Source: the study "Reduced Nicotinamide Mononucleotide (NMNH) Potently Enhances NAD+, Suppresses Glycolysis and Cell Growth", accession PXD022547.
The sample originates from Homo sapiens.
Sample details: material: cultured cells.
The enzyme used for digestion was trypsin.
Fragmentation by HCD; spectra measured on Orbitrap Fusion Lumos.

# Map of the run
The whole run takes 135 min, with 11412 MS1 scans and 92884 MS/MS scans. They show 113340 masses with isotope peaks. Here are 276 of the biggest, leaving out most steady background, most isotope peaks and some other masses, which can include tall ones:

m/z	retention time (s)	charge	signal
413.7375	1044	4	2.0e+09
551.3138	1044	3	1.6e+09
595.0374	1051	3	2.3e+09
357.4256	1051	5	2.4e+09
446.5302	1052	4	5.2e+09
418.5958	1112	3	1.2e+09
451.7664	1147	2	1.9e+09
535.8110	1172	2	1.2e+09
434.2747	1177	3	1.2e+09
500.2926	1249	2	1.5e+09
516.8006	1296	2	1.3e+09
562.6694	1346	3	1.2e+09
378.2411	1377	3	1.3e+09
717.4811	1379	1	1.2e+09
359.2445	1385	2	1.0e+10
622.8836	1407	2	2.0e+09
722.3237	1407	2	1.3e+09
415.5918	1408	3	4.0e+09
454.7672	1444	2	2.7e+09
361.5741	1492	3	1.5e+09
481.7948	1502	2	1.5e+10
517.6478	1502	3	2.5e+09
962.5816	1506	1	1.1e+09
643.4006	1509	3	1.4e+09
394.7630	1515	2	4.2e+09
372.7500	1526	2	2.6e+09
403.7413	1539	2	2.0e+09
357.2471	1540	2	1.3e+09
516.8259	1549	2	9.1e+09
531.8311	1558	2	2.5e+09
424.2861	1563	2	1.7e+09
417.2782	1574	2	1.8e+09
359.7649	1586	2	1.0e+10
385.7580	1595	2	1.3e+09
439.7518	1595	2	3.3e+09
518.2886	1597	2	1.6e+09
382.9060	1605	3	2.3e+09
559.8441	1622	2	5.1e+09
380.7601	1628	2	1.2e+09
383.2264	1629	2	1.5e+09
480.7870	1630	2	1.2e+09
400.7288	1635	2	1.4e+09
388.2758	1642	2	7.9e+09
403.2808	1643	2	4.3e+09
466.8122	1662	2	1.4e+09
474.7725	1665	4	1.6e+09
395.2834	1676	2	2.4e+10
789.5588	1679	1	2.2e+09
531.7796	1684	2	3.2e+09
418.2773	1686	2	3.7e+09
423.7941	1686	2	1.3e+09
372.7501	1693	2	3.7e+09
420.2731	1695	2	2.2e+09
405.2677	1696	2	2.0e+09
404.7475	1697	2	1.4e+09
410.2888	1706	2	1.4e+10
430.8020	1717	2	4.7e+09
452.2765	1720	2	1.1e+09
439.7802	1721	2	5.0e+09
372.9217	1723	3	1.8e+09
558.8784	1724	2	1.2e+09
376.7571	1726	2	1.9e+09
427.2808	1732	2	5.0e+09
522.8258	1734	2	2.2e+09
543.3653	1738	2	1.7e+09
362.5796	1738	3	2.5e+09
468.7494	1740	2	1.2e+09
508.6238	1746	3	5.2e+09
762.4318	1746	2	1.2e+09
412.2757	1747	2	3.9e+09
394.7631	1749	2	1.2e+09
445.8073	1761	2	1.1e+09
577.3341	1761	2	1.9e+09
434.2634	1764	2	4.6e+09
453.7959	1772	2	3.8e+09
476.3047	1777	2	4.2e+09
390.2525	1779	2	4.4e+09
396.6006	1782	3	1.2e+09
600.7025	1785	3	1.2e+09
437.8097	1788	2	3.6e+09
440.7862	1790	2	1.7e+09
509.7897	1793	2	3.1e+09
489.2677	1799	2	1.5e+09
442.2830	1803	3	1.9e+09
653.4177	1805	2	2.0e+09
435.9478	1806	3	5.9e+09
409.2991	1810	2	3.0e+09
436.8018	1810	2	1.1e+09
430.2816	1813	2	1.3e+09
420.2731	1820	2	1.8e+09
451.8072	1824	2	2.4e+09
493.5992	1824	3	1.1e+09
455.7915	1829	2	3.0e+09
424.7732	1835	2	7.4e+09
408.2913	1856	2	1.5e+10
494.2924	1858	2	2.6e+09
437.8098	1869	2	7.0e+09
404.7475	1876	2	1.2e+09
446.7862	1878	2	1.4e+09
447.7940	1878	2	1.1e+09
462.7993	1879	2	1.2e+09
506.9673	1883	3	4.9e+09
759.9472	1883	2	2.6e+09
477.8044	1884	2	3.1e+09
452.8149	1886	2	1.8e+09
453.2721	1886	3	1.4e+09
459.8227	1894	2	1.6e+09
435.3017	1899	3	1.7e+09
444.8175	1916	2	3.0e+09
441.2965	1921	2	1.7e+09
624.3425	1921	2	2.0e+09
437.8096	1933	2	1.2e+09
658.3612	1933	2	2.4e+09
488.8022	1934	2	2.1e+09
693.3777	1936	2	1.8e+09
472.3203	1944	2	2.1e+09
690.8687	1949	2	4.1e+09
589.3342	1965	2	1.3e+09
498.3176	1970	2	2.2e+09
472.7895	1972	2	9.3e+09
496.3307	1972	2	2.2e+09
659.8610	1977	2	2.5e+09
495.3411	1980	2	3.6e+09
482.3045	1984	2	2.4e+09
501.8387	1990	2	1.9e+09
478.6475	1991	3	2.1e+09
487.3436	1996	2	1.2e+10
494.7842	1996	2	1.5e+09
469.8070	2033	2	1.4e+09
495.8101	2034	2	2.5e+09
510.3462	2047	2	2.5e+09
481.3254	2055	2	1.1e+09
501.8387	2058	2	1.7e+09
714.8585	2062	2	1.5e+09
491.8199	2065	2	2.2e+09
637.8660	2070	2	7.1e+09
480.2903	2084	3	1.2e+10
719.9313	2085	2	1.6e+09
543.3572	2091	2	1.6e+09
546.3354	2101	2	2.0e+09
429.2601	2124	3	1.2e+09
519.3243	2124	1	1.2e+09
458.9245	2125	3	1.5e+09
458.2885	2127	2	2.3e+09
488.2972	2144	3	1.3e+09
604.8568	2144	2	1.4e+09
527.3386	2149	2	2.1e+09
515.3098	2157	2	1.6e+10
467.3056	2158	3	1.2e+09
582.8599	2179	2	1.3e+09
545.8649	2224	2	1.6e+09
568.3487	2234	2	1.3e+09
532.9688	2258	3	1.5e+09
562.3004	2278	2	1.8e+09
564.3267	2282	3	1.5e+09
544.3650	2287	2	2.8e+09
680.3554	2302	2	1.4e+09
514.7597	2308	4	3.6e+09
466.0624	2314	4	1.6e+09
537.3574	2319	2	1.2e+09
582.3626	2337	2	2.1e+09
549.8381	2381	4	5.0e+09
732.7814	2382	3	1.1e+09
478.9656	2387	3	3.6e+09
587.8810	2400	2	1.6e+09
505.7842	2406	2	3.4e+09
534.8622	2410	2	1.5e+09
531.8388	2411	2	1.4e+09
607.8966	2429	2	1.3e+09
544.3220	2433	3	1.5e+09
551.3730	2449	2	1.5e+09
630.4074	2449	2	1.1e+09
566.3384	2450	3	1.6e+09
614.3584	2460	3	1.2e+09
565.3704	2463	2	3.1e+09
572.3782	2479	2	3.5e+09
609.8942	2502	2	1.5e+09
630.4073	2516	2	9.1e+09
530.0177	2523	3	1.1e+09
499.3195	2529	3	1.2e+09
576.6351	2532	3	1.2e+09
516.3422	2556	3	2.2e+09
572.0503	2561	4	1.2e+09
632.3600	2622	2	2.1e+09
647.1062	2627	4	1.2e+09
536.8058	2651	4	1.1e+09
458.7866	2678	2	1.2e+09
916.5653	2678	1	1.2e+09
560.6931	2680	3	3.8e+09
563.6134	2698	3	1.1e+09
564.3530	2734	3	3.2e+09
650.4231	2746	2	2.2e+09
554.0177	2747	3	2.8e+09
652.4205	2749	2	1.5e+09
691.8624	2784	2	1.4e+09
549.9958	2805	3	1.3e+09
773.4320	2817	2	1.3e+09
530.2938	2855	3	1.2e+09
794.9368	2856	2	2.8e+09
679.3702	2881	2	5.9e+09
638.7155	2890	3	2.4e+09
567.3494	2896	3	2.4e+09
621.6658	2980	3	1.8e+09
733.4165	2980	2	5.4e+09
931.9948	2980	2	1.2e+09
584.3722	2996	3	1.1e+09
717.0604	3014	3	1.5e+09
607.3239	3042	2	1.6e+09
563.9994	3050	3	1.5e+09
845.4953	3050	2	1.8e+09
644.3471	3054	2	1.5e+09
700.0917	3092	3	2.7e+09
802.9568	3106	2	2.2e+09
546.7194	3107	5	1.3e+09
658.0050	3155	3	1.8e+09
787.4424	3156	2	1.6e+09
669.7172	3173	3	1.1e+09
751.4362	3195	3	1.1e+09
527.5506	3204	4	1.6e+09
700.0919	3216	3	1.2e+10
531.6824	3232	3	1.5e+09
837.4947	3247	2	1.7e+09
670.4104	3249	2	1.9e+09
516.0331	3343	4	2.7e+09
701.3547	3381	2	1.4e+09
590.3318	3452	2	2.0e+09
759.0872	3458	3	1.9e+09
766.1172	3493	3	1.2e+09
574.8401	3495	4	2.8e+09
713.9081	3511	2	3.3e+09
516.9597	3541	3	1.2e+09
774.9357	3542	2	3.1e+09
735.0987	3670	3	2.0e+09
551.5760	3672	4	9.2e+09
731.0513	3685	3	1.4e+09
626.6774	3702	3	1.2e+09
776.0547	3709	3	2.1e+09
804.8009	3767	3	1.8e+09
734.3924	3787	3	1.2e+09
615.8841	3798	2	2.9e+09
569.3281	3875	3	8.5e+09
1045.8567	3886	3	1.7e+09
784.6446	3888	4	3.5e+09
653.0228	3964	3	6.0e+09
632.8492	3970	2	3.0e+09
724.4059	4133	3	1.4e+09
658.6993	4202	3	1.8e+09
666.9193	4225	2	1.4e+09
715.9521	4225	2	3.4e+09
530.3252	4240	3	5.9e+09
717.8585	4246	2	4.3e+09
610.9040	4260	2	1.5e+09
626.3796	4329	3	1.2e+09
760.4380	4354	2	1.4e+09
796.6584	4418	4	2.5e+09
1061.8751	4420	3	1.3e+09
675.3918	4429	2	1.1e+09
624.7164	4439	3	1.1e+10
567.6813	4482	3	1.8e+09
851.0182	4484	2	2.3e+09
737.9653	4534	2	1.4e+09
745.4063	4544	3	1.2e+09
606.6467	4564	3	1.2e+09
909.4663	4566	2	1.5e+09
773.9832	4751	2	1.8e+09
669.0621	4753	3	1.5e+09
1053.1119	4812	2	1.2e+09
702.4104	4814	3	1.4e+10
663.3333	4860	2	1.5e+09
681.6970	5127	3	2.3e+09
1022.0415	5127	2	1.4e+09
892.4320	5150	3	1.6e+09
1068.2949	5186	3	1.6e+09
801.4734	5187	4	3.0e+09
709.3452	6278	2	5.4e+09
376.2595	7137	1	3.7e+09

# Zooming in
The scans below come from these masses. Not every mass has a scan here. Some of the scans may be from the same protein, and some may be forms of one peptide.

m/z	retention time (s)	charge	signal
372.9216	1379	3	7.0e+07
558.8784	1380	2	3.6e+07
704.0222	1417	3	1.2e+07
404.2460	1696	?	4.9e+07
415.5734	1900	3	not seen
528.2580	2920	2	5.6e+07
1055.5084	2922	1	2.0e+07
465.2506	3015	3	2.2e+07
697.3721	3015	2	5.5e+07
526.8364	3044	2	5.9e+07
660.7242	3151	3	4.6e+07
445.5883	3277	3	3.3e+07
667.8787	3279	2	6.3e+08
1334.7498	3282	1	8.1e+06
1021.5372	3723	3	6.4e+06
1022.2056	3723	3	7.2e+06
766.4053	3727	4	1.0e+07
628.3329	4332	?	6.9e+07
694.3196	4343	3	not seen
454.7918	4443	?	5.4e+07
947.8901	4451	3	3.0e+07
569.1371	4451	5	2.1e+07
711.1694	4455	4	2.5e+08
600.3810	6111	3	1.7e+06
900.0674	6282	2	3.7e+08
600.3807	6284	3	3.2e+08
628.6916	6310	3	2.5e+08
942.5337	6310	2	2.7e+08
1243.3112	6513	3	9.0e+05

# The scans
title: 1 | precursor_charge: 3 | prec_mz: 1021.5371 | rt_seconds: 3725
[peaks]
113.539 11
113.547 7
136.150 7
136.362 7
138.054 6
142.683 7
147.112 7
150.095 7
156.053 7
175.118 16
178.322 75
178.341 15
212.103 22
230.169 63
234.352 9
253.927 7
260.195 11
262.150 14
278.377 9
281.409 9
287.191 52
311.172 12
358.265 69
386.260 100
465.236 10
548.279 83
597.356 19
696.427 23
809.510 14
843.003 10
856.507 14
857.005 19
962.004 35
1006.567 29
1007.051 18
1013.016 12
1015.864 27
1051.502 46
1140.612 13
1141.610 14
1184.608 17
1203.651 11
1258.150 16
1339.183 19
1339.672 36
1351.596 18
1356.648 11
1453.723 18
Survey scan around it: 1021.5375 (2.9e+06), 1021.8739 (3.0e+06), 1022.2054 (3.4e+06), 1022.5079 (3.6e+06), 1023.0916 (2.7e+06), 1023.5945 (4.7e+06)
Top candidate: [TMT6plex]-GVPNVISEDTLK[TMT6plex]GQDSLSTDTGQSR
Conf.: fairly confident, 90%
Protein: FHF complex subunit HOOK interacting protein 2A (FHIP2A, Q5W0V3)
Assigned peaks: 175.118 is y1 +R, 262.150 is y2 +S, 548.279 is y5 +TGQ, 1051.502 is y10, 1351.596 is y13 +GQD, 962.004 is y16^2 +TLK[TMT6plex], 1339.183 is y23^2, 287.191 is b1 +[TMT6plex]-G, 386.260 is b2 +V, 597.356 is b4 +PN, 696.427 is b5 +V, 809.510 is b6 +I, 1140.612 is b9 +SED, 856.507 is b12^2 +TLK[TMT6plex], 1006.567 is b15^2 +GQD, 1258.150 is b20^2, 1141.610 is b18-NH3^2, 358.265 is a2, 1015.864 is prec-NH3^3, 212.103 is int. PN, 311.172 is int. VPN, 230.169 is whole tag, 857.005 is b12^2 iso1

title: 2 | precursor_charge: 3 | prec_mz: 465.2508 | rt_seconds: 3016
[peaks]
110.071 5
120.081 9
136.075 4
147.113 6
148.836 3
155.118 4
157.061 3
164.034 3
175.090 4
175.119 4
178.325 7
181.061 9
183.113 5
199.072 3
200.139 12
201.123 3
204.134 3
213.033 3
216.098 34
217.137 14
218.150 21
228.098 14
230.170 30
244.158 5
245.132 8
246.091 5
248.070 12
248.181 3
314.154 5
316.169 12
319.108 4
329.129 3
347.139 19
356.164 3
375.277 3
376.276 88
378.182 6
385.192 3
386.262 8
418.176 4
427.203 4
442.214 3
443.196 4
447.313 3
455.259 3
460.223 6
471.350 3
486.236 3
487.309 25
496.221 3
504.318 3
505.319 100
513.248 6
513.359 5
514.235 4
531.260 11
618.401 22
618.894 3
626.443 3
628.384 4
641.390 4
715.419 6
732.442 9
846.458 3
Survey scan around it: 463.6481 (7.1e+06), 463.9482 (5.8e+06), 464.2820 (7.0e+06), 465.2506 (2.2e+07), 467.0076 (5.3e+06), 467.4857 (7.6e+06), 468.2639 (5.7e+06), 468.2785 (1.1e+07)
Top candidate: SQMLAMNIEK[TMT6plex]
Conf.: confident, 99%
Protein: Eukaryotic translation initiation factor 3 subunit E (EIF3E, P60228)
Assigned peaks: 376.276 is y1 +K[TMT6plex], 505.319 is y2 +E, 618.401 is y3 +I, 732.442 is y4 +N, 216.098 is b2 +SQ, 347.139 is b3 +M, 460.223 is b4 +L, 531.260 is b5 +A, 487.309 is y2-H2O, 244.158 is y2-H2O^2, 715.419 is y4-NH3, 846.458 is y5-NH3, 199.072 is b2-NH3, 329.129 is b3-H2O, 442.214 is b4-H2O, 443.196 is b4-NH3, 513.248 is b5-H2O, 514.235 is b5-NH3, 217.137 is int. ML-CO, 245.132 is int. ML, 246.091 is int. MN, 316.169 is int. MLA, 230.170 is whole tag

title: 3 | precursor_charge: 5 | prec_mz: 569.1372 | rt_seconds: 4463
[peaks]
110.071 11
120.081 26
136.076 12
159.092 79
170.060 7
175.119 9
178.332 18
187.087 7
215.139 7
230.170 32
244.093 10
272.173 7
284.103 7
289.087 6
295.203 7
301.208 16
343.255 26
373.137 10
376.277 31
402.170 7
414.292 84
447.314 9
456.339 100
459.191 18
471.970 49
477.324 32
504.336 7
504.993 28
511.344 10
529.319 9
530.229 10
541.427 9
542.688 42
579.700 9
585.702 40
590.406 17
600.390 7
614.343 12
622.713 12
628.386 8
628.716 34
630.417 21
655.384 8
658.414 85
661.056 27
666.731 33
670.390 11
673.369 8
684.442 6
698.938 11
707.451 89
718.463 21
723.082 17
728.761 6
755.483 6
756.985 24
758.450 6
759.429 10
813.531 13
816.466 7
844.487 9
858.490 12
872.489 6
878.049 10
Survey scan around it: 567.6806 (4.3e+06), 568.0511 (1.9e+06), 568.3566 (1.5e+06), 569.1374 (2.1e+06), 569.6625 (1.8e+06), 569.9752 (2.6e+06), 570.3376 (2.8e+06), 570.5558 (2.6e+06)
Top candidate: [TMT6plex]-ALPFWNEEIVPQIK[TMT6plex]EGK[TMT6plex]R
Conf.: confident, 99%
Protein: Phosphoglycerate mutase 1 (PGAM1, P18669) (or a close relative)
Assigned peaks: 175.119 is y1 +R, 295.203 is y3^2 +GK[TMT6plex], 707.451 is y8^2, 471.970 is y8^3, 756.985 is y9^2 +V, 504.993 is y9^3, 813.531 is y10^2 +I, 542.688 is y10^3, 878.049 is y11^2 +E, 585.702 is y11^3, 628.716 is y12^3 +E, 666.731 is y13^3 +N, 728.761 is y14^3 +W, 301.208 is b1 +[TMT6plex]-A, 414.292 is b2 +L, 511.344 is b3 +P, 658.414 is b4 +F, 844.487 is b5 +W, 698.938 is y8-NH3^2, 630.417 is a4, 244.093 is int. NE, 373.137 is int. NEE, 600.390 is int. IK[TMT6plex]E, 120.081 is imm(F), 159.092 is imm(W), 230.170 is whole tag

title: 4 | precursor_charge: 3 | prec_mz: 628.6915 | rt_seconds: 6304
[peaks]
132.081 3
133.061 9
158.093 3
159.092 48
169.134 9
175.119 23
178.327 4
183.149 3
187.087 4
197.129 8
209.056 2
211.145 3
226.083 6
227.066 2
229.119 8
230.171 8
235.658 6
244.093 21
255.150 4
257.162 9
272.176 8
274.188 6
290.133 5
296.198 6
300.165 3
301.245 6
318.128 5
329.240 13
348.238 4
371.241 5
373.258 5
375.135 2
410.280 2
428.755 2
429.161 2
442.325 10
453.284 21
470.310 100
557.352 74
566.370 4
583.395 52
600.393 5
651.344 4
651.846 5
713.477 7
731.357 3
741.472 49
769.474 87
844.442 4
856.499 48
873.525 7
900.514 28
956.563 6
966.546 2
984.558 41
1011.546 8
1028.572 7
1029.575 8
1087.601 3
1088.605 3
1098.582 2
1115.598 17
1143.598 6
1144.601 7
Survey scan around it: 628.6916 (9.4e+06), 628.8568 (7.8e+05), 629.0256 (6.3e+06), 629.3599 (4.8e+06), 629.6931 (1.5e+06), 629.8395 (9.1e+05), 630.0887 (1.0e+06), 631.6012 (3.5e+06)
Top candidate: [TMT6plex]-VLDAIDQMWLPVVR
Conf.: confident, 99%
Protein: Phosphoglycerate mutase 1 (PGAM1, P18669) (or a close relative)
Assigned peaks: 175.119 is y1 +R, 274.188 is y2 +V, 373.258 is y3 +V, 470.310 is y4 +P, 235.658 is y4^2, 583.395 is y5 +L, 769.474 is y6 +W, 900.514 is y7 +M, 1028.572 is y8 +Q, 1143.598 is y9 +D, 329.240 is b1 +[TMT6plex]-V, 442.325 is b2 +L, 557.352 is b3 +D, 741.472 is b5 +AI, 856.499 is b6 +D, 984.558 is b7 +Q, 1115.598 is b8 +M, 158.093 is y1-NH3, 257.162 is y2-NH3, 453.284 is y4-NH3, 566.370 is y5-NH3, 1011.546 is y8-NH3, 966.546 is b7-H2O, 1098.582 is b8-NH3, 301.245 is a1, 713.477 is a5, 956.563 is a7, 1087.601 is a8, 169.134 is int. PV-CO, 183.149 is int. LP-CO, 197.129 is int. PV, 211.145 is int. LP, 229.119 is int. LD, 244.093 is int. DQ, 290.133 is int. MW-CO, 296.198 is int. PVV, 318.128 is int. MW, 375.135 is int. DQM, 159.092 is imm(W), 230.171 is whole tag, 1029.575 is y8 iso1, 1088.605 is a8 iso1, 1144.601 is y9 iso1

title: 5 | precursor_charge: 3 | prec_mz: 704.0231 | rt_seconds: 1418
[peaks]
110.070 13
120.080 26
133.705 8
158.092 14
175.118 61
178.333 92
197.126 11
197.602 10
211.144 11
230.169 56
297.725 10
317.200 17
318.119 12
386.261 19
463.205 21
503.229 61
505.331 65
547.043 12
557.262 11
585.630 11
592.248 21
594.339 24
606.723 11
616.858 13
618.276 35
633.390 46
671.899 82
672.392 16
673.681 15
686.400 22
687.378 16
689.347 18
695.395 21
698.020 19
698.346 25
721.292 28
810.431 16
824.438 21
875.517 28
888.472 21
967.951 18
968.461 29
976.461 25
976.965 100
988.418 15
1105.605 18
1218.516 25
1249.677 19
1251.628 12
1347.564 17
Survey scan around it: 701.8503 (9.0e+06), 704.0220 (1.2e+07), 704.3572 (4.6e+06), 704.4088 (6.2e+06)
Top candidate: FK[TMT6plex]QLETEQREEQC[Carbamidomethyl]R
Conf.: confident, 99%
Protein: Phosducin-like protein (PDCL, Q13371)
Assigned peaks: 175.118 is y1 +R, 463.205 is y3 +QC[Carbamidomethyl], 592.248 is y4 +E, 721.292 is y5 +E, 503.229 is y7^2 +QR, 618.276 is y9^2 +TE, 505.331 is b2 +FK[TMT6plex], 633.390 is b3 +Q, 317.200 is b3^2, 875.517 is b5 +LE, 1105.605 is b7 +TE, 695.395 is b9^2 +QR, 824.438 is b11^2 +EE, 888.472 is b12^2 +Q, 968.461 is b13^2 +C[Carbamidomethyl], 158.092 is y1-NH3, 318.119 is y2-NH3, 988.418 is y7-NH3, 1218.516 is y9-NH3, 1347.564 is y10-NH3, 698.020 is prec-H2O^3, 698.346 is prec-NH3^3, 120.080 is imm(F), 230.169 is whole tag

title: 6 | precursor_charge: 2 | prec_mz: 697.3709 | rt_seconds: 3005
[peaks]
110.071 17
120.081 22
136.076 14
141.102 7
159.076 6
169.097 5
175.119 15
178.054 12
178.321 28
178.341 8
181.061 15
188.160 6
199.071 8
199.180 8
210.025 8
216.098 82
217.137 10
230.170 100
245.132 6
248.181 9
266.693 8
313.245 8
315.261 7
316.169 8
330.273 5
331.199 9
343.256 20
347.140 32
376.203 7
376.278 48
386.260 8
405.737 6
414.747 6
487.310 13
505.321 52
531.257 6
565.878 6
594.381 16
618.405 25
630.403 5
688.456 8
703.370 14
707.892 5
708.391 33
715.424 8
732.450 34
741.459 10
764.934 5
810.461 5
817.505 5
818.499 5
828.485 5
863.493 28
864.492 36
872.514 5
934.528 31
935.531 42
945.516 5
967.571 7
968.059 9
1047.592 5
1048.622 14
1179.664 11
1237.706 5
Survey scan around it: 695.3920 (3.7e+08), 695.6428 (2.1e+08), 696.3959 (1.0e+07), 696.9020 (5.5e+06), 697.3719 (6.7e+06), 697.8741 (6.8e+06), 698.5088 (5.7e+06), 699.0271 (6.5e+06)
The same neutral mass as scan 2, at another charge and at about the same time. The peaks in common include that scan's b2, b3, b5, y1, y2, y3 and y4.
Top candidate: SQMLAMNIEK[TMT6plex]
Conf.: confident, 99%
Protein: Eukaryotic translation initiation factor 3 subunit E (EIF3E, P60228)
Assigned peaks: 376.278 is y1 +K[TMT6plex], 505.321 is y2 +E, 618.405 is y3 +I, 732.450 is y4 +N, 863.493 is y5 +M, 934.528 is y6 +A, 216.098 is b2 +SQ, 347.140 is b3 +M, 531.257 is b5 +LA, 487.310 is y2-H2O, 715.424 is y4-NH3, 199.071 is b2-NH3, 316.169 is int. MLA, 230.170 is whole tag

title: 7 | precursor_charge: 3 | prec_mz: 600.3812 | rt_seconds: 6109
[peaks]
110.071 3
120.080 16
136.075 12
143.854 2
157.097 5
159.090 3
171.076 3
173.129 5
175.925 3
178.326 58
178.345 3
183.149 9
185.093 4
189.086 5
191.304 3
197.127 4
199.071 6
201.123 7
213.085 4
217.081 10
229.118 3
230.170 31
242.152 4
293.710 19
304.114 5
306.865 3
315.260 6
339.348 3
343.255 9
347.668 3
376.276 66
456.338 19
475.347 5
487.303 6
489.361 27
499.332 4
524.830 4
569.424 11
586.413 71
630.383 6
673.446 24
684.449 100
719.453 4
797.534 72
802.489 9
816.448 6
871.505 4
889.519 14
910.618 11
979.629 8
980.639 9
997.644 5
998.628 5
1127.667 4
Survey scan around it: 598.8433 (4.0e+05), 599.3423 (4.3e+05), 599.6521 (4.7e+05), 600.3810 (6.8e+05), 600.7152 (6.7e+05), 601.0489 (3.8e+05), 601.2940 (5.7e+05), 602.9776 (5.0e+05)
Top candidate: [TMT6plex]-IILDLISESPIK[TMT6plex]
Conf.: confident, 99%
Protein: Heterogeneous nuclear ribonucleoprotein K (HNRNPK, P61978)
Assigned peaks: 376.276 is y1 +K[TMT6plex], 489.361 is y2 +I, 586.413 is y3 +P, 293.710 is y3^2, 673.446 is y4 +S, 802.489 is y5 +E, 889.519 is y6 +S, 343.255 is b1 +[TMT6plex]-I, 456.338 is b2 +I, 569.424 is b3 +L, 684.449 is b4 +D, 797.534 is b5 +L, 910.618 is b6 +I, 997.644 is b7 +S, 871.505 is y6-H2O, 315.260 is a1, 157.097 is int. SP-CO, 173.129 is int. IS-CO, 185.093 is int. SP, 189.086 is int. SE-CO, 199.071 is int. SE-H2O, 201.123 is int. IS, 217.081 is int. SE, 229.118 is int. LD, 304.114 is int. SES, 230.170 is whole tag

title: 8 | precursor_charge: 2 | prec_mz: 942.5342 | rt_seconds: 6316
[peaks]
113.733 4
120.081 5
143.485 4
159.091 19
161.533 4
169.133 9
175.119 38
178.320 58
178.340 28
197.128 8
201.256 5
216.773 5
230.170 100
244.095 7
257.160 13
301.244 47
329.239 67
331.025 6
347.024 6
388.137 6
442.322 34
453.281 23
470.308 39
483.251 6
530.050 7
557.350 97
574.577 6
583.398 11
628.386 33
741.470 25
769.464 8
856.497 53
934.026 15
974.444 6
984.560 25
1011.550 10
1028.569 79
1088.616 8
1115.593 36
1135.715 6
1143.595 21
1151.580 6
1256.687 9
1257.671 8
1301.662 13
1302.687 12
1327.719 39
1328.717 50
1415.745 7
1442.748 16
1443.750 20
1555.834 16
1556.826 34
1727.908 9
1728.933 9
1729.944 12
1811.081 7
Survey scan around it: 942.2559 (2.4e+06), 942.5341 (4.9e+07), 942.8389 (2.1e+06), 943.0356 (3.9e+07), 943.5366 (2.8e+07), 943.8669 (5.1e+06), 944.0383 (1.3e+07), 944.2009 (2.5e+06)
The same neutral mass as scan 4, in a different charge state and at about the same time. Shared peaks include that scan's b7, b8, y1, y4, y5, y6, y8 and y9.
Top candidate: [TMT6plex]-VLDAIDQMWLPVVR
Conf.: confident, 99%
Protein: Phosphoglycerate mutase 1 (PGAM1, P18669) (or a close relative)
Assigned peaks: 175.119 is y1 +R, 470.308 is y4 +PVV, 583.398 is y5 +L, 769.464 is y6 +W, 1028.569 is y8 +QM, 1143.595 is y9 +D, 1256.687 is y10 +I, 1327.719 is y11 +A, 1442.748 is y12 +D, 1555.834 is y13 +L, 329.239 is b1 +[TMT6plex]-V, 442.322 is b2 +L, 557.350 is b3 +D, 628.386 is b4 +A, 741.470 is b5 +I, 856.497 is b6 +D, 984.560 is b7 +Q, 1115.593 is b8 +M, 1301.662 is b9 +W, 257.160 is y2-NH3, 453.281 is y4-NH3, 1011.550 is y8-NH3, 301.244 is a1, 934.026 is prec-NH3^2, 169.133 is int. PV-CO, 197.128 is int. PV, 244.095 is int. DQ, 159.091 is imm(W), 230.170 is whole tag, 1328.717 is y11 iso1, 1443.750 is y12 iso1

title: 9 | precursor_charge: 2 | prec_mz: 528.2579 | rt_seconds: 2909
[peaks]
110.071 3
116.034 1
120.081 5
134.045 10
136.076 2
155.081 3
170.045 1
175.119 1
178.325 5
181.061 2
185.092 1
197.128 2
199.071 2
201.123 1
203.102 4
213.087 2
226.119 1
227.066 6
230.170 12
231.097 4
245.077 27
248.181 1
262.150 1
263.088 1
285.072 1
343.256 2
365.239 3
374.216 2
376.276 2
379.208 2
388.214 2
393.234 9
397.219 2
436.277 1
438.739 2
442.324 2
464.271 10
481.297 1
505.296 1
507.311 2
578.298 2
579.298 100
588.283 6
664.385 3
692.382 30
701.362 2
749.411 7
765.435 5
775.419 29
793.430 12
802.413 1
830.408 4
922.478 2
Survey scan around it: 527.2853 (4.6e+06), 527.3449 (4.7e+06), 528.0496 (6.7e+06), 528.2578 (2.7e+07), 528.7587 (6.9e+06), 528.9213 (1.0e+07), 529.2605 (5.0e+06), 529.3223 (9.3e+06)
Top candidate: [TMT6plex]-YADLTED
Conf.: confident, 99%
Protein: Phosphoglycerate mutase 1 (PGAM1, P18669) (or a close relative)
Assigned peaks: 134.045 is y1 +D, 263.088 is y2 +E, 393.234 is b1 +[TMT6plex]-Y, 464.271 is b2 +A, 579.298 is b3 +D, 692.382 is b4 +L, 793.430 is b5 +T, 922.478 is b6 +E, 116.034 is y1-H2O, 245.077 is y2-H2O, 775.419 is b5-H2O, 365.239 is a1, 436.277 is a2, 664.385 is a4, 765.435 is a5, 203.102 is int. TE-CO, 213.087 is int. TE-H2O, 231.097 is int. TE, 136.076 is imm(Y), 230.170 is whole tag

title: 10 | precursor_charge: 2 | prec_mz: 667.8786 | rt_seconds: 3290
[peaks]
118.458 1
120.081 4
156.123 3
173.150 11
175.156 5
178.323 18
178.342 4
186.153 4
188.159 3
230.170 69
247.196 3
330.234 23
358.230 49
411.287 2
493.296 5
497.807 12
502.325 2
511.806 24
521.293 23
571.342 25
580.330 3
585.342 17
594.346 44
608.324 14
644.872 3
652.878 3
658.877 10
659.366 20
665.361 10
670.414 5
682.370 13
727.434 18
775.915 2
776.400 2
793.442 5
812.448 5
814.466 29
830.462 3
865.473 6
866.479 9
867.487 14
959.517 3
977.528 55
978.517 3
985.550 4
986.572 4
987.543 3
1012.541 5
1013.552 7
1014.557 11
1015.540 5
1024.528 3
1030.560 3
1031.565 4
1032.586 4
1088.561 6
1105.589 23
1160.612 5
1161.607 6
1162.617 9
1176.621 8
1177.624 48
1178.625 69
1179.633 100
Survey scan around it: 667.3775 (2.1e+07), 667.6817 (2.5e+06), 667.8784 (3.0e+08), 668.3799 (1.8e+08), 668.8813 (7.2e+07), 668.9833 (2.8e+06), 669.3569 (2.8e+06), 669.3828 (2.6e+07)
Top candidate: [TMT6plex]-QYSGK[TMT6plex]FF
Conf.: confident, 99%
Protein: Heterogeneous nuclear ribonucleoprotein K (HNRNPK, P61978)
Assigned peaks: 670.414 is y3 +K[TMT6plex]FF, 727.434 is y4 +G, 814.466 is y5 +S, 977.528 is y6 +Y, 358.230 is b1 +[TMT6plex]-Q, 521.293 is b2 +Y, 608.324 is b3 +S, 511.806 is b5^2 +GK[TMT6plex], 585.342 is b6^2 +F, 959.517 is y6-H2O, 330.234 is a1, 493.296 is a2, 580.330 is a3, 658.877 is prec-H2O^2, 659.366 is prec-NH3^2, 120.081 is imm(F), 230.170 is whole tag

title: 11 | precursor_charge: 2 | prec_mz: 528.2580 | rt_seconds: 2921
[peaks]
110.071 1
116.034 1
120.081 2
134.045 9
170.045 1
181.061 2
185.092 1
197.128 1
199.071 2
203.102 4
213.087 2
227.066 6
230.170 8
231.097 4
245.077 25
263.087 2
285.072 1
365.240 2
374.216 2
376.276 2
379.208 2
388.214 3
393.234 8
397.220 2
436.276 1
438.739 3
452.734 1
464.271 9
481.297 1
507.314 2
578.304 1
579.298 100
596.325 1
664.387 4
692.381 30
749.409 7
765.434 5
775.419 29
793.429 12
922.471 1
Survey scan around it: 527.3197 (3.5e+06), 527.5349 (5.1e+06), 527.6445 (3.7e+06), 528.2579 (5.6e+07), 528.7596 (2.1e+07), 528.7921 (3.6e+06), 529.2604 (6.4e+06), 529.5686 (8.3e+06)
Same precursor as scan 9 and at about the same time. Shared peaks include scan 9's b1, b2, b3, b4, b5, b6, y1 and y2.
Top candidate: [TMT6plex]-YADLTED
Conf.: confident, 99%
Protein: Phosphoglycerate mutase 1 (PGAM1, P18669) (or a close relative)
Assigned peaks: 134.045 is y1 +D, 263.087 is y2 +E, 393.234 is b1 +[TMT6plex]-Y, 464.271 is b2 +A, 579.298 is b3 +D, 692.381 is b4 +L, 793.429 is b5 +T, 922.471 is b6 +E, 116.034 is y1-H2O, 245.077 is y2-H2O, 775.419 is b5-H2O, 365.240 is a1, 436.276 is a2, 664.387 is a4, 765.434 is a5, 203.102 is int. TE-CO, 213.087 is int. TE-H2O, 231.097 is int. TE, 230.170 is whole tag

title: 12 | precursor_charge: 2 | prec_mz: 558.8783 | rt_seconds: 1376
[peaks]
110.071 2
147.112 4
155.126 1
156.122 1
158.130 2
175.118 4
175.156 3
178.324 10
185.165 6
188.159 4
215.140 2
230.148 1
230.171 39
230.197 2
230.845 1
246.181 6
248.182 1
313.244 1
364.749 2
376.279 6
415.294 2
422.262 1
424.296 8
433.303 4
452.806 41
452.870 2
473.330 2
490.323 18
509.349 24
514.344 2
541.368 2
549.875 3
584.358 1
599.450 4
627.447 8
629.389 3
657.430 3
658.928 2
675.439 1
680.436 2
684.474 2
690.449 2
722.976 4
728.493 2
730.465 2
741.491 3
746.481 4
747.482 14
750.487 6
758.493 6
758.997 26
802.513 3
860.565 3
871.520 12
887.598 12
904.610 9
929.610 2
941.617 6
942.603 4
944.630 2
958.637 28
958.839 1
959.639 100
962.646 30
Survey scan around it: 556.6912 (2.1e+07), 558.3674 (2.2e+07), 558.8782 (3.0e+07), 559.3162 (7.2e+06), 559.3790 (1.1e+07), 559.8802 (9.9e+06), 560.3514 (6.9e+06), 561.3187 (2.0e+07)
Top candidate: VIGK[TMT6plex]GGK[TMT6plex]
Conf.: confident, 98%
Protein: Heterogeneous nuclear ribonucleoprotein K (HNRNPK, P61978) (or a close relative)
Assigned peaks: 376.279 is y1 +K[TMT6plex], 433.303 is y2 +G, 490.323 is y3 +G, 424.296 is y4^2 +K[TMT6plex], 904.610 is y5 +G, 452.806 is y5^2, 509.349 is y6^2 +I, 627.447 is b4, 684.474 is b5 +G, 741.491 is b6 +G, 415.294 is y2-H2O, 185.165 is a2, 599.450 is a4, 549.875 is prec-H2O^2, 230.171 is whole tag

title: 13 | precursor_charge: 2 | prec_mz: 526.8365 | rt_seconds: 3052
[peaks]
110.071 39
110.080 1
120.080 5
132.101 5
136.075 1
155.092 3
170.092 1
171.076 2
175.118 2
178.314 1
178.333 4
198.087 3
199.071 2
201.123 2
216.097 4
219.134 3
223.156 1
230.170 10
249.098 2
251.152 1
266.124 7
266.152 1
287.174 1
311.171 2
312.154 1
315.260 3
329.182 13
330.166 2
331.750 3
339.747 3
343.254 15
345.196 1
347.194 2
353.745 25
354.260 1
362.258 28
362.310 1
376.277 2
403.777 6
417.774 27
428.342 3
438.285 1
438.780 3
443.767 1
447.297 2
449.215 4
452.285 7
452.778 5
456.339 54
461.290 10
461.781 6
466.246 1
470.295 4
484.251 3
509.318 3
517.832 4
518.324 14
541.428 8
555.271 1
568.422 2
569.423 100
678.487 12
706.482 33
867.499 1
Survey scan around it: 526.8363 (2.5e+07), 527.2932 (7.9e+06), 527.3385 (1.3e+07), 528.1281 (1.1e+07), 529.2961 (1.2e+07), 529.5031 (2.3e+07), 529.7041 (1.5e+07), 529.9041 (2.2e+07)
Top candidate: [TMT6plex]-LLIHQSL
Conf.: confident, 98%
Protein: Heterogeneous nuclear ribonucleoprotein K (HNRNPK, P61978)
Assigned peaks: 132.101 is y1 +L, 219.134 is y2 +S, 347.194 is y3 +Q, 484.251 is y4 +H, 343.254 is b1 +[TMT6plex]-L, 456.339 is b2 +L, 569.423 is b3 +I, 706.482 is b4 +H, 353.745 is b4^2, 417.774 is b5^2 +Q, 461.290 is b6^2 +S, 201.123 is y2-H2O, 329.182 is y3-H2O, 330.166 is y3-NH3, 466.246 is y4-H2O, 452.285 is b6-H2O^2, 452.778 is b6-NH3^2, 315.260 is a1, 428.342 is a2, 541.428 is a3, 678.487 is a4, 517.832 is prec-H2O^2, 518.324 is prec-NH3^2, 198.087 is int. QS-H2O, 216.097 is int. QS, 223.156 is int. IH-CO, 251.152 is int. IH, 266.124 is int. HQ, 110.071 is imm(H), 230.170 is whole tag

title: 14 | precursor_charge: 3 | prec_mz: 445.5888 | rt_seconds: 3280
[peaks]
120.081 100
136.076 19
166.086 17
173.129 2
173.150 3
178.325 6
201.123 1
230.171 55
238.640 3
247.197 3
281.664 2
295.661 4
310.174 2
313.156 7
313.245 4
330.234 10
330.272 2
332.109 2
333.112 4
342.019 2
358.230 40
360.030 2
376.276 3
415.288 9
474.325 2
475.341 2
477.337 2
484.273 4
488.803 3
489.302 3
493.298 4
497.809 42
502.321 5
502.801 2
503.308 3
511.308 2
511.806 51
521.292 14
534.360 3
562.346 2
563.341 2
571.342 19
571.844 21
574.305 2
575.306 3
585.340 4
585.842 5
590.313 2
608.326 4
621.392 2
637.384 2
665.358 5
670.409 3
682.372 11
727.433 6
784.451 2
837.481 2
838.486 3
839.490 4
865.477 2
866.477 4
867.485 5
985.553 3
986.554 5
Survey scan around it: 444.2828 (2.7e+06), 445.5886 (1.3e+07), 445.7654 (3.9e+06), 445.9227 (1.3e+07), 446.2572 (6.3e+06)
The same neutral mass as scan 10, in a different charge state and at about the same time. Shared peaks include scan 10's b1, b2, b3, b5^2, b6^2, y3 and y4.
Top candidate: [TMT6plex]-QYSGK[TMT6plex]FF
Conf.: confident, 99%
Protein: Heterogeneous nuclear ribonucleoprotein K (HNRNPK, P61978)
Assigned peaks: 166.086 is y1 +F, 313.156 is y2 +F, 670.409 is y3 +K[TMT6plex], 727.433 is y4 +G, 358.230 is b1 +[TMT6plex]-Q, 521.292 is b2 +Y, 608.326 is b3 +S, 511.806 is b5^2 +GK[TMT6plex], 585.340 is b6^2 +F, 590.313 is b3-H2O, 502.801 is b5-H2O^2, 330.234 is a1, 493.298 is a2, 415.288 is int. GK[TMT6plex], 502.321 is int. SGK[TMT6plex], 120.081 is imm(F), 136.076 is imm(Y), 230.171 is whole tag, 503.308 is b5-H2O^2 iso1, 585.842 is b6^2 iso1

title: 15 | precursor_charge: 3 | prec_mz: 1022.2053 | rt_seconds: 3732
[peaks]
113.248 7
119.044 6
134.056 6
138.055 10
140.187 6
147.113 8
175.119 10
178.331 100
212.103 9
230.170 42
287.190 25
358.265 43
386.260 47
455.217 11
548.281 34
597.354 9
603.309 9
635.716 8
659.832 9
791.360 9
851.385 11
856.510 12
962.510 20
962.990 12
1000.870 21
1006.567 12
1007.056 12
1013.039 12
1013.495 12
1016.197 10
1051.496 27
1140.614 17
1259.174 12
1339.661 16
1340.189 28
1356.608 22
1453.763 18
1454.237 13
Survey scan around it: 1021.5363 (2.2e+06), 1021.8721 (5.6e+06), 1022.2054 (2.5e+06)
Top candidate: [TMT6plex]-GVPNVISEDTLK[TMT6plex]GQDSLSTDTGQSR selected as M+2
Conf.: fairly confident, 90%
Protein: FHF complex subunit HOOK interacting protein 2A (FHIP2A, Q5W0V3)
Assigned peaks: 175.119 is y1 +R, 548.281 is y5, 851.385 is y8 +STD, 1051.496 is y10 +SL, 287.190 is b1 +[TMT6plex]-G, 386.260 is b2 +V, 597.354 is b4 +PN, 1140.614 is b9, 856.510 is b12^2 +TLK[TMT6plex], 1006.567 is b15^2 +GQD, 358.265 is a2, 230.170 is whole tag

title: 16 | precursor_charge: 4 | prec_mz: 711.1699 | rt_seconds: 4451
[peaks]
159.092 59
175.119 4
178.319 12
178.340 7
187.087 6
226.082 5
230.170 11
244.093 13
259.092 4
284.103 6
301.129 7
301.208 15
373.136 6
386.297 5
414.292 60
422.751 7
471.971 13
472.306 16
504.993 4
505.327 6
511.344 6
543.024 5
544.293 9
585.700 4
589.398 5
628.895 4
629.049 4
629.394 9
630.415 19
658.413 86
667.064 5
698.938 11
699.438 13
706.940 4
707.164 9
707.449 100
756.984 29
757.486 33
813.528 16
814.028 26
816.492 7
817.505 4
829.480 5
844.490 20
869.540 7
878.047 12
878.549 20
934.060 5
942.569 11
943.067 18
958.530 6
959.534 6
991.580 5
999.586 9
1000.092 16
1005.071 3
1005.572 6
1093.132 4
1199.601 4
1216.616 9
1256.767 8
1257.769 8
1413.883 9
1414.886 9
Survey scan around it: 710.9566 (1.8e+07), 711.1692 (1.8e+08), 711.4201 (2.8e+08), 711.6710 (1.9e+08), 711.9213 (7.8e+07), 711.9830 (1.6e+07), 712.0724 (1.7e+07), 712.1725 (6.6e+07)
The same neutral mass as scan 3, at another charge and at about the same time. Recurring here: scan 3's y1, y8^2, y8^3, y9^2, y9^3, y10^2, y11^2 and y11^3.
Top candidate: [TMT6plex]-ALPFWNEEIVPQIK[TMT6plex]EGK[TMT6plex]R
Conf.: confident, 99%
Protein: Phosphoglycerate mutase 1 (PGAM1, P18669) (or a close relative)
Assigned peaks: 175.119 is y1 +R, 589.398 is y3 +GK[TMT6plex], 1413.883 is y8, 707.449 is y8^2, 471.971 is y8^3, 756.984 is y9^2 +V, 504.993 is y9^3, 813.528 is y10^2 +I, 878.047 is y11^2 +E, 585.700 is y11^3, 942.569 is y12^2 +E, 999.586 is y13^2 +N, 301.208 is b1 +[TMT6plex]-A, 414.292 is b2 +L, 511.344 is b3 +P, 658.413 is b4 +F, 844.490 is b5 +W, 958.530 is b6 +N, 1216.616 is b8 +EE, 698.938 is y8-NH3^2, 869.540 is y11-NH3^2, 934.060 is y12-NH3^2, 1199.601 is b8-NH3, 386.297 is a2, 630.415 is a4, 816.492 is a5, 226.082 is int. NE-H2O, 244.093 is int. NE, 259.092 is int. EE, 301.129 is int. WN, 373.136 is int. NEE, 544.293 is int. LPFW, 159.092 is imm(W), 230.170 is whole tag, 472.306 is y8^3 iso1, 505.327 is y9^3 iso1, 699.438 is y8-NH3^2 iso1, 757.486 is y9^2 iso1, 814.028 is y10^2 iso1, 878.549 is y11^2 iso1, 943.067 is y12^2 iso1, 959.534 is b6 iso1, 1000.092 is y13^2 iso1, 1414.886 is y8 iso1

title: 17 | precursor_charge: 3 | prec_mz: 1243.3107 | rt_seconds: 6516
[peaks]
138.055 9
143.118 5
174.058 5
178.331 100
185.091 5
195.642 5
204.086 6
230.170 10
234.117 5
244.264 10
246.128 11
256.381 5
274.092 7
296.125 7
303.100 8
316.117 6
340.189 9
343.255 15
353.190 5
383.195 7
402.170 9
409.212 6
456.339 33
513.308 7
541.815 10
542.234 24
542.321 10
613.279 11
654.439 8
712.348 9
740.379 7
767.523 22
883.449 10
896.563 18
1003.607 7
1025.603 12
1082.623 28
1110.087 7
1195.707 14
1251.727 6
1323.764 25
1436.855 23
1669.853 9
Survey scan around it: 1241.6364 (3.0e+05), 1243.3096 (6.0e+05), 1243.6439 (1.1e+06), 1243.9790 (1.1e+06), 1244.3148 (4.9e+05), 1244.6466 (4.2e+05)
Top candidate: [TMT6plex]-IIPTLEEGLQLPSPTATSQLPLESDAVEC[Carbamidomethyl]LNY
Conf.: fairly confident, 90%
Protein: Heterogeneous nuclear ribonucleoprotein K (HNRNPK, P61978)
Assigned peaks: 296.125 is y2 +NY, 409.212 is y3 +L, 343.255 is b1 +[TMT6plex]-I, 456.339 is b2 +I, 654.439 is b4 +PT, 767.523 is b5 +L, 896.563 is b6 +E, 1025.603 is b7 +E, 1082.623 is b8 +G, 1195.707 is b9 +L, 1323.764 is b10 +Q, 1436.855 is b11 +L, 340.189 is int. PLE, 383.195 is int. PSPT, 613.279 is int. PLESDA, 230.170 is whole tag

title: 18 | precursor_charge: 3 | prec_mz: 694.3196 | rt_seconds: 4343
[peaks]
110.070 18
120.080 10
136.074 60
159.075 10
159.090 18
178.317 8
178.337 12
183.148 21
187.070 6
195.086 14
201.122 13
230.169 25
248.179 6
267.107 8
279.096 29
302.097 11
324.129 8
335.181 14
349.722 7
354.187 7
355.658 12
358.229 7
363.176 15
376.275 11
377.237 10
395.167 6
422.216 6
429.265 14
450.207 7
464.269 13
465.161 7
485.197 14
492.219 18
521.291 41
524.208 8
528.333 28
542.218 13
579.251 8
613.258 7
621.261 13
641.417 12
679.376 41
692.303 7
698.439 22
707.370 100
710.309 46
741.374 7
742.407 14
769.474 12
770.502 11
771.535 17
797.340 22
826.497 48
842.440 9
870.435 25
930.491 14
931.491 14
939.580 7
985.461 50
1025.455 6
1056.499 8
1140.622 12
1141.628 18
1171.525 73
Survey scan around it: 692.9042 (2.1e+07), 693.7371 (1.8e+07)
Top candidate: [TMT6plex]-FSGWYDADLSPAGHEEA
Conf.: confident, 99%
Protein: Phosphoglycerate mutase 1 (PGAM1, P18669)
Assigned peaks: 485.197 is y4, 542.218 is y5 +G, 613.258 is y6 +A, 710.309 is y7 +P, 355.658 is y7^2, 797.340 is y8 +S, 1025.455 is y10 +DL, 377.237 is b1 +[TMT6plex]-F, 464.269 is b2 +S, 521.291 is b3 +G, 707.370 is b4 +W, 870.435 is b5 +Y, 985.461 is b6 +D, 1056.499 is b7 +A, 1171.525 is b8 +D, 524.208 is y5-H2O, 692.303 is y7-H2O, 679.376 is a4, 842.440 is a5, 159.075 is int. DA-CO, 187.070 is int. DA, 195.086 is int. GH, 201.122 is int. LS, 267.107 is int. HE, 279.096 is int. YD, 302.097 is int. DAD, 324.129 is int. GHE, 363.176 is int. PAGH, 395.167 is int. AGHE, 465.161 is int. YDAD, 492.219 is int. PAGHE, 621.261 is int. PAGHEE, 110.070 is imm(H), 120.080 is imm(F), 136.074 is imm(Y), 159.090 is imm(W), 230.169 is whole tag

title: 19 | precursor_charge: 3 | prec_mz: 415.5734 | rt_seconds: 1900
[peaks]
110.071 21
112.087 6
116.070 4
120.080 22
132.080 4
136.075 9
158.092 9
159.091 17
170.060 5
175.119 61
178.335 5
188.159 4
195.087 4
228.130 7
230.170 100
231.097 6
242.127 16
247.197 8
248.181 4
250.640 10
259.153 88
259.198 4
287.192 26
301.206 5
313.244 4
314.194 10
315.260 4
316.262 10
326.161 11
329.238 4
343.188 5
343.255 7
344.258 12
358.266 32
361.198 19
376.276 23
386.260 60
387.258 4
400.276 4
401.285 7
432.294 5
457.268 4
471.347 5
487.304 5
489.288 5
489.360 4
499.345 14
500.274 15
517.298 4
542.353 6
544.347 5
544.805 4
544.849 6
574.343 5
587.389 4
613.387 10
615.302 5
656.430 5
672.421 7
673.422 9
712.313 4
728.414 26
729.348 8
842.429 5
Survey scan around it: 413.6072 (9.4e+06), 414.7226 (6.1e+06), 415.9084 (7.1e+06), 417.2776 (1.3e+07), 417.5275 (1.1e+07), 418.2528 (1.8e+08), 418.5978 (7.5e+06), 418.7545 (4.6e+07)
Top candidate: [TMT6plex]-GVINDWRR
Conf.: confident, 99%
Protein: Phosducin-like protein (PDCL, Q13371)
Assigned peaks: 175.119 is y1 +R, 517.298 is y3 +WR, 259.153 is y3^2, 287.192 is b1 +[TMT6plex]-G, 386.260 is b2 +V, 499.345 is b3 +I, 613.387 is b4 +N, 728.414 is b5 +D, 158.092 is y1-NH3, 314.194 is y2-NH3, 500.274 is y3-NH3, 250.640 is y3-NH3^2, 615.302 is y4-NH3, 729.348 is y5-NH3, 842.429 is y6-NH3, 259.198 is a1, 358.266 is a2, 471.347 is a3, 343.188 is int. WR, 112.087 is imm(R-NH3), 159.091 is imm(W), 230.170 is whole tag

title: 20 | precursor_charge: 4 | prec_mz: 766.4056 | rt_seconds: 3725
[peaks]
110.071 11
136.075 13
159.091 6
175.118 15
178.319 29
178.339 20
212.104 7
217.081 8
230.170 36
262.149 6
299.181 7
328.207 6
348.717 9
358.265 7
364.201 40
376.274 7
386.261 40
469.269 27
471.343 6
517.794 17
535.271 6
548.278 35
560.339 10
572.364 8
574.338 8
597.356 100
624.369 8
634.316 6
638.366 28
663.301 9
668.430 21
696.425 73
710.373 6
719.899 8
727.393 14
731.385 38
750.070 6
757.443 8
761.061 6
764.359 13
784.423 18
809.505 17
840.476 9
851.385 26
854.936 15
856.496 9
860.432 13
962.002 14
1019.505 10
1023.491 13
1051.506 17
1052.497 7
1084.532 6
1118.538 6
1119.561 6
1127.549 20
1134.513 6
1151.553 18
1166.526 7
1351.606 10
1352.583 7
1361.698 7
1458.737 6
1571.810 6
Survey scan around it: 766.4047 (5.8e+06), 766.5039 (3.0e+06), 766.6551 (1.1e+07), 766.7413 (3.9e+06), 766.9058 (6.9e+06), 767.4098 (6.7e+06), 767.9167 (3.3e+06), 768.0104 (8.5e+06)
Same neutral mass as scan 1, in a different charge state and at about the same time. Shared peaks include that scan's b6, b12^2, y1, y2, y5, y10, y13 and y16^2.
Top candidate: [TMT6plex]-GVPNVISEDTLK[TMT6plex]GQDSLSTDTGQSR
Conf.: confident, 99%
Protein: FHF complex subunit HOOK interacting protein 2A (FHIP2A, Q5W0V3)
Assigned peaks: 175.118 is y1 +R, 262.149 is y2 +S, 548.278 is y5 +TGQ, 663.301 is y6 +D, 764.359 is y7 +T, 851.385 is y8 +S, 1051.506 is y10 +SL, 1166.526 is y11 +D, 1351.606 is y13 +GQ, 854.936 is y14^2 +K[TMT6plex], 962.002 is y16^2 +TL, 1019.505 is y17^2 +D, 1127.549 is y19^2 +SE, 386.261 is b2 +[TMT6plex]-GV, 597.356 is b4 +PN, 696.425 is b5 +V, 809.505 is b6 +I, 856.496 is b12^2, 1118.538 is y19-H2O^2, 358.265 is a2, 668.430 is a5, 212.104 is int. PN, 217.081 is int. SE, 230.170 is whole tag

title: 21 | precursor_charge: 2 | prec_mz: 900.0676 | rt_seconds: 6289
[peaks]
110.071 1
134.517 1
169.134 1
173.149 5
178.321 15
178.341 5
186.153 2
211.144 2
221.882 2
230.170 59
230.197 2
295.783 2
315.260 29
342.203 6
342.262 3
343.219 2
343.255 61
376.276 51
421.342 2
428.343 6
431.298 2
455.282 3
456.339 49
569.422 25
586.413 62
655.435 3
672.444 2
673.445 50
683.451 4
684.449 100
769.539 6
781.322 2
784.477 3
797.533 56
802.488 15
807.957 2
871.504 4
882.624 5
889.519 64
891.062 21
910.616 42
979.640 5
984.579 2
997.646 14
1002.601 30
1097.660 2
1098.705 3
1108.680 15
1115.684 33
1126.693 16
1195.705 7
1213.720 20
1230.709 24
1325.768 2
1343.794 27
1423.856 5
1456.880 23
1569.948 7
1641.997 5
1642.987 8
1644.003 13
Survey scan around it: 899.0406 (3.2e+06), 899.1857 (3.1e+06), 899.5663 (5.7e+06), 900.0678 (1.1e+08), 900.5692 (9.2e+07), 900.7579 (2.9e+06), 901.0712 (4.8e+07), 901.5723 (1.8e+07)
The same neutral mass as scan 7, in a different charge state, but 3 min later. Recurring here: scan 7's b5, b6, b7, y1, y3, y4, y5 and y6.
Top candidate: [TMT6plex]-IILDLISESPIK[TMT6plex]
Conf.: confident, 99%
Protein: Heterogeneous nuclear ribonucleoprotein K (HNRNPK, P61978)
Assigned peaks: 376.276 is y1 +K[TMT6plex], 586.413 is y3 +PI, 673.445 is y4 +S, 802.488 is y5 +E, 889.519 is y6 +S, 1002.601 is y7 +I, 1115.684 is y8 +L, 1230.709 is y9 +D, 1343.794 is y10 +L, 1456.880 is y11 +I, 343.255 is b1 +[TMT6plex]-I, 456.339 is b2 +I, 569.422 is b3 +L, 684.449 is b4 +D, 797.533 is b5 +L, 910.616 is b6 +I, 997.646 is b7 +S, 1126.693 is b8 +E, 1213.720 is b9 +S, 1423.856 is b11 +PI, 655.435 is y4-H2O, 784.477 is y5-H2O, 871.504 is y6-H2O, 979.640 is b7-H2O, 1108.680 is b8-H2O, 1195.705 is b9-H2O, 315.260 is a1, 428.343 is a2, 769.539 is a5, 882.624 is a6, 891.062 is prec-H2O^2, 211.144 is int. PI, 342.203 is int. ILD, 230.170 is whole tag

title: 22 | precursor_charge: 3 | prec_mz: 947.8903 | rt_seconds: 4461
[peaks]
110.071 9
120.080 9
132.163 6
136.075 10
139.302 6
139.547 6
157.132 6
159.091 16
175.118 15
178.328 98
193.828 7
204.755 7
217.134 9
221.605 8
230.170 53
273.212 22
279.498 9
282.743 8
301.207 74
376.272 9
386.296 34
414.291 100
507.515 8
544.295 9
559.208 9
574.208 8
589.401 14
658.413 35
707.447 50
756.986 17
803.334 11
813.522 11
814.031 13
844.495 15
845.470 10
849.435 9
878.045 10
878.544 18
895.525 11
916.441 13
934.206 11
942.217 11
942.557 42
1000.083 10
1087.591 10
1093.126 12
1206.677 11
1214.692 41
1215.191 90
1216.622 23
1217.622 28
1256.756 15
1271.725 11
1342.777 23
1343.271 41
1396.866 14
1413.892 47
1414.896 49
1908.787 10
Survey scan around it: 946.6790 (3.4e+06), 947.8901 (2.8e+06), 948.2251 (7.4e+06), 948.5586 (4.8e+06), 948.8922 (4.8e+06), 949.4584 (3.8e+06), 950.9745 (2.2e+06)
The same neutral mass as scan 3, at another charge and at about the same time. The peaks in common include that scan's b2, b4, b5, y1, y8^2, y9^2, y10^2 and y11^2.
Top candidate: [TMT6plex]-ALPFWNEEIVPQIK[TMT6plex]EGK[TMT6plex]R
Conf.: confident, 99%
Protein: Phosphoglycerate mutase 1 (PGAM1, P18669) (or a close relative)
Assigned peaks: 175.118 is y1 +R, 589.401 is y3 +GK[TMT6plex], 1413.892 is y8, 707.447 is y8^2, 756.986 is y9^2 +V, 813.522 is y10^2 +I, 878.045 is y11^2 +E, 942.557 is y12^2 +E, 1214.692 is y16^2, 301.207 is b1 +[TMT6plex]-A, 414.291 is b2 +L, 658.413 is b4 +PF, 844.495 is b5 +W, 1087.591 is b7 +NE, 1216.622 is b8 +E, 1396.866 is y8-NH3, 273.212 is a1, 386.296 is a2, 942.217 is prec-NH3^3, 544.295 is int. LPFW, 803.334 is int. PFWNEE, 120.080 is imm(F), 159.091 is imm(W), 230.170 is whole tag, 878.544 is y11^2 iso1, 1215.191 is y16^2 iso1, 1217.622 is b8 iso1, 1414.896 is y8 iso1

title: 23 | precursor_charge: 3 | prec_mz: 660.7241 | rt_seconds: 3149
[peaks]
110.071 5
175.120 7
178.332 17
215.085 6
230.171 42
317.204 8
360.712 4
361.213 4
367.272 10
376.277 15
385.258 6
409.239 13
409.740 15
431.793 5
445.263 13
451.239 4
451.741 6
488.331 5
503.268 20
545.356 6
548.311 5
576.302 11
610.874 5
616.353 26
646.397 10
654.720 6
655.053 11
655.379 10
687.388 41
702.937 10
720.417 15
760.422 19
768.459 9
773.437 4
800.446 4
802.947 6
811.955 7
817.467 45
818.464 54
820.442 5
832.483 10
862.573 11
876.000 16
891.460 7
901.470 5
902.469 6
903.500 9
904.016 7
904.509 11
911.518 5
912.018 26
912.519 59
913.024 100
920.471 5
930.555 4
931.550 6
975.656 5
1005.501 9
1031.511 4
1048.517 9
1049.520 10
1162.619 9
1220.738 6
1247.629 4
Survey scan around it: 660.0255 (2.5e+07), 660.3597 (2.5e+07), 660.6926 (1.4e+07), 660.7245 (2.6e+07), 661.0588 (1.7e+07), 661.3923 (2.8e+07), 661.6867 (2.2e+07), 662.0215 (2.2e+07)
Top candidate: [TMT6plex]-SQMLAMNIEK[TMT6plex]K[TMT6plex]
Conf.: confident, 99%
Protein: Eukaryotic translation initiation factor 3 subunit E (EIF3E, P60228)
Assigned peaks: 376.277 is y1 +K[TMT6plex], 367.272 is y2^2 +K[TMT6plex], 862.573 is y3 +E, 431.793 is y3^2, 975.656 is y4 +I, 488.331 is y4^2, 545.356 is y5^2 +N, 1220.738 is y6 +M, 610.874 is y6^2, 646.397 is y7^2 +A, 702.937 is y8^2 +L, 768.459 is y9^2 +M, 832.483 is y10^2 +Q, 317.204 is b1 +[TMT6plex]-S, 445.263 is b2 +Q, 576.302 is b3 +M, 760.422 is b5 +LA, 891.460 is b6 +M, 1005.501 is b7 +N, 1247.629 is b9 +IE, 802.947 is b10^2 +K[TMT6plex], 548.311 is a3, 654.720 is prec-H2O^3, 655.053 is prec-NH3^3, 230.171 is whole tag

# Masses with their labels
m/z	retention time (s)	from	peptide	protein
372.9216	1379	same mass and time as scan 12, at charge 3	VIGK[TMT6plex]GGK[TMT6plex]	HNRNPK (or a close relative)
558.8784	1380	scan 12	VIGK[TMT6plex]GGK[TMT6plex]	HNRNPK (or a close relative)
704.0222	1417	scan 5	FK[TMT6plex]QLETEQREEQC[Carbamidomethyl]R	PDCL
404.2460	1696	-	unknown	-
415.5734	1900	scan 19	[TMT6plex]-GVINDWRR	PDCL
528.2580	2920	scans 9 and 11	[TMT6plex]-YADLTED	PGAM1 (or a close relative)
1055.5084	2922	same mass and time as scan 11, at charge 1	[TMT6plex]-YADLTED	PGAM1 (or a close relative)
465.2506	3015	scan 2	SQMLAMNIEK[TMT6plex]	EIF3E
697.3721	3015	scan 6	SQMLAMNIEK[TMT6plex]	EIF3E
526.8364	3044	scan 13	[TMT6plex]-LLIHQSL	HNRNPK
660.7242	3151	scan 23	[TMT6plex]-SQMLAMNIEK[TMT6plex]K[TMT6plex]	EIF3E
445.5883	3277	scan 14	[TMT6plex]-QYSGK[TMT6plex]FF	HNRNPK
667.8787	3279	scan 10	[TMT6plex]-QYSGK[TMT6plex]FF	HNRNPK
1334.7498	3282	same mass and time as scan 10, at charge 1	[TMT6plex]-QYSGK[TMT6plex]FF	HNRNPK
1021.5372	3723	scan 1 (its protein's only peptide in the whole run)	[TMT6plex]-GVPNVISEDTLK[TMT6plex]GQDSLSTDTGQSR	FHIP2A (rests on one peptide)
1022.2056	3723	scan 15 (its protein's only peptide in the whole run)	[TMT6plex]-GVPNVISEDTLK[TMT6plex]GQDSLSTDTGQSR selected as M+2	FHIP2A (rests on one peptide)
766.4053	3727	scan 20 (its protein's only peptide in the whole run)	[TMT6plex]-GVPNVISEDTLK[TMT6plex]GQDSLSTDTGQSR	FHIP2A (rests on one peptide)
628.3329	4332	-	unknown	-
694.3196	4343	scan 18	[TMT6plex]-FSGWYDADLSPAGHEEA	PGAM1
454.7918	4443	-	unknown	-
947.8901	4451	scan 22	[TMT6plex]-ALPFWNEEIVPQIK[TMT6plex]EGK[TMT6plex]R	PGAM1 (or a close relative)
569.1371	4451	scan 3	[TMT6plex]-ALPFWNEEIVPQIK[TMT6plex]EGK[TMT6plex]R	PGAM1 (or a close relative)
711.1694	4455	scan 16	[TMT6plex]-ALPFWNEEIVPQIK[TMT6plex]EGK[TMT6plex]R	PGAM1 (or a close relative)
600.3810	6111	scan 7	[TMT6plex]-IILDLISESPIK[TMT6plex]	HNRNPK
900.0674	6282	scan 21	[TMT6plex]-IILDLISESPIK[TMT6plex]	HNRNPK
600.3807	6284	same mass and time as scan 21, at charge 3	[TMT6plex]-IILDLISESPIK[TMT6plex]	HNRNPK
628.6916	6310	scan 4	[TMT6plex]-VLDAIDQMWLPVVR	PGAM1 (or a close relative)
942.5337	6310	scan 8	[TMT6plex]-VLDAIDQMWLPVVR	PGAM1 (or a close relative)
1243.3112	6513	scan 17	[TMT6plex]-IIPTLEEGLQLPSPTATSQLPLESDAVEC[Carbamidomethyl]LNY	HNRNPK

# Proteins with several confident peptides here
- Scans 2, 6 and 23: 2 peptides of Eukaryotic translation initiation factor 3 subunit E (EIF3E, P60228). These scans cover residues 415-425 of its 445 residues.
- Scans 3, 4, 8, 9, 11, 16, 18 and 22: 4 peptides of Phosphoglycerate mutase 1 (PGAM1, P18669). These scans cover residues 22-38, 70-83, 142-148 and 163-180 of its 254 residues. 3 of the peptides could also come from a close relative.
- Scans 5 and 19: 2 peptides of Phosducin-like protein (PDCL, Q13371). These scans cover residues 61-82 of its 301 residues.
- Scans 7, 10, 12, 13, 14, 17 and 21: 5 peptides of Heterogeneous nuclear ribonucleoprotein K (HNRNPK, P61978). These scans cover residues 57-63, 104-135, 149-155, 208-219 and 457-463 of its 463 residues. 1 of the peptides could also come from a close relative.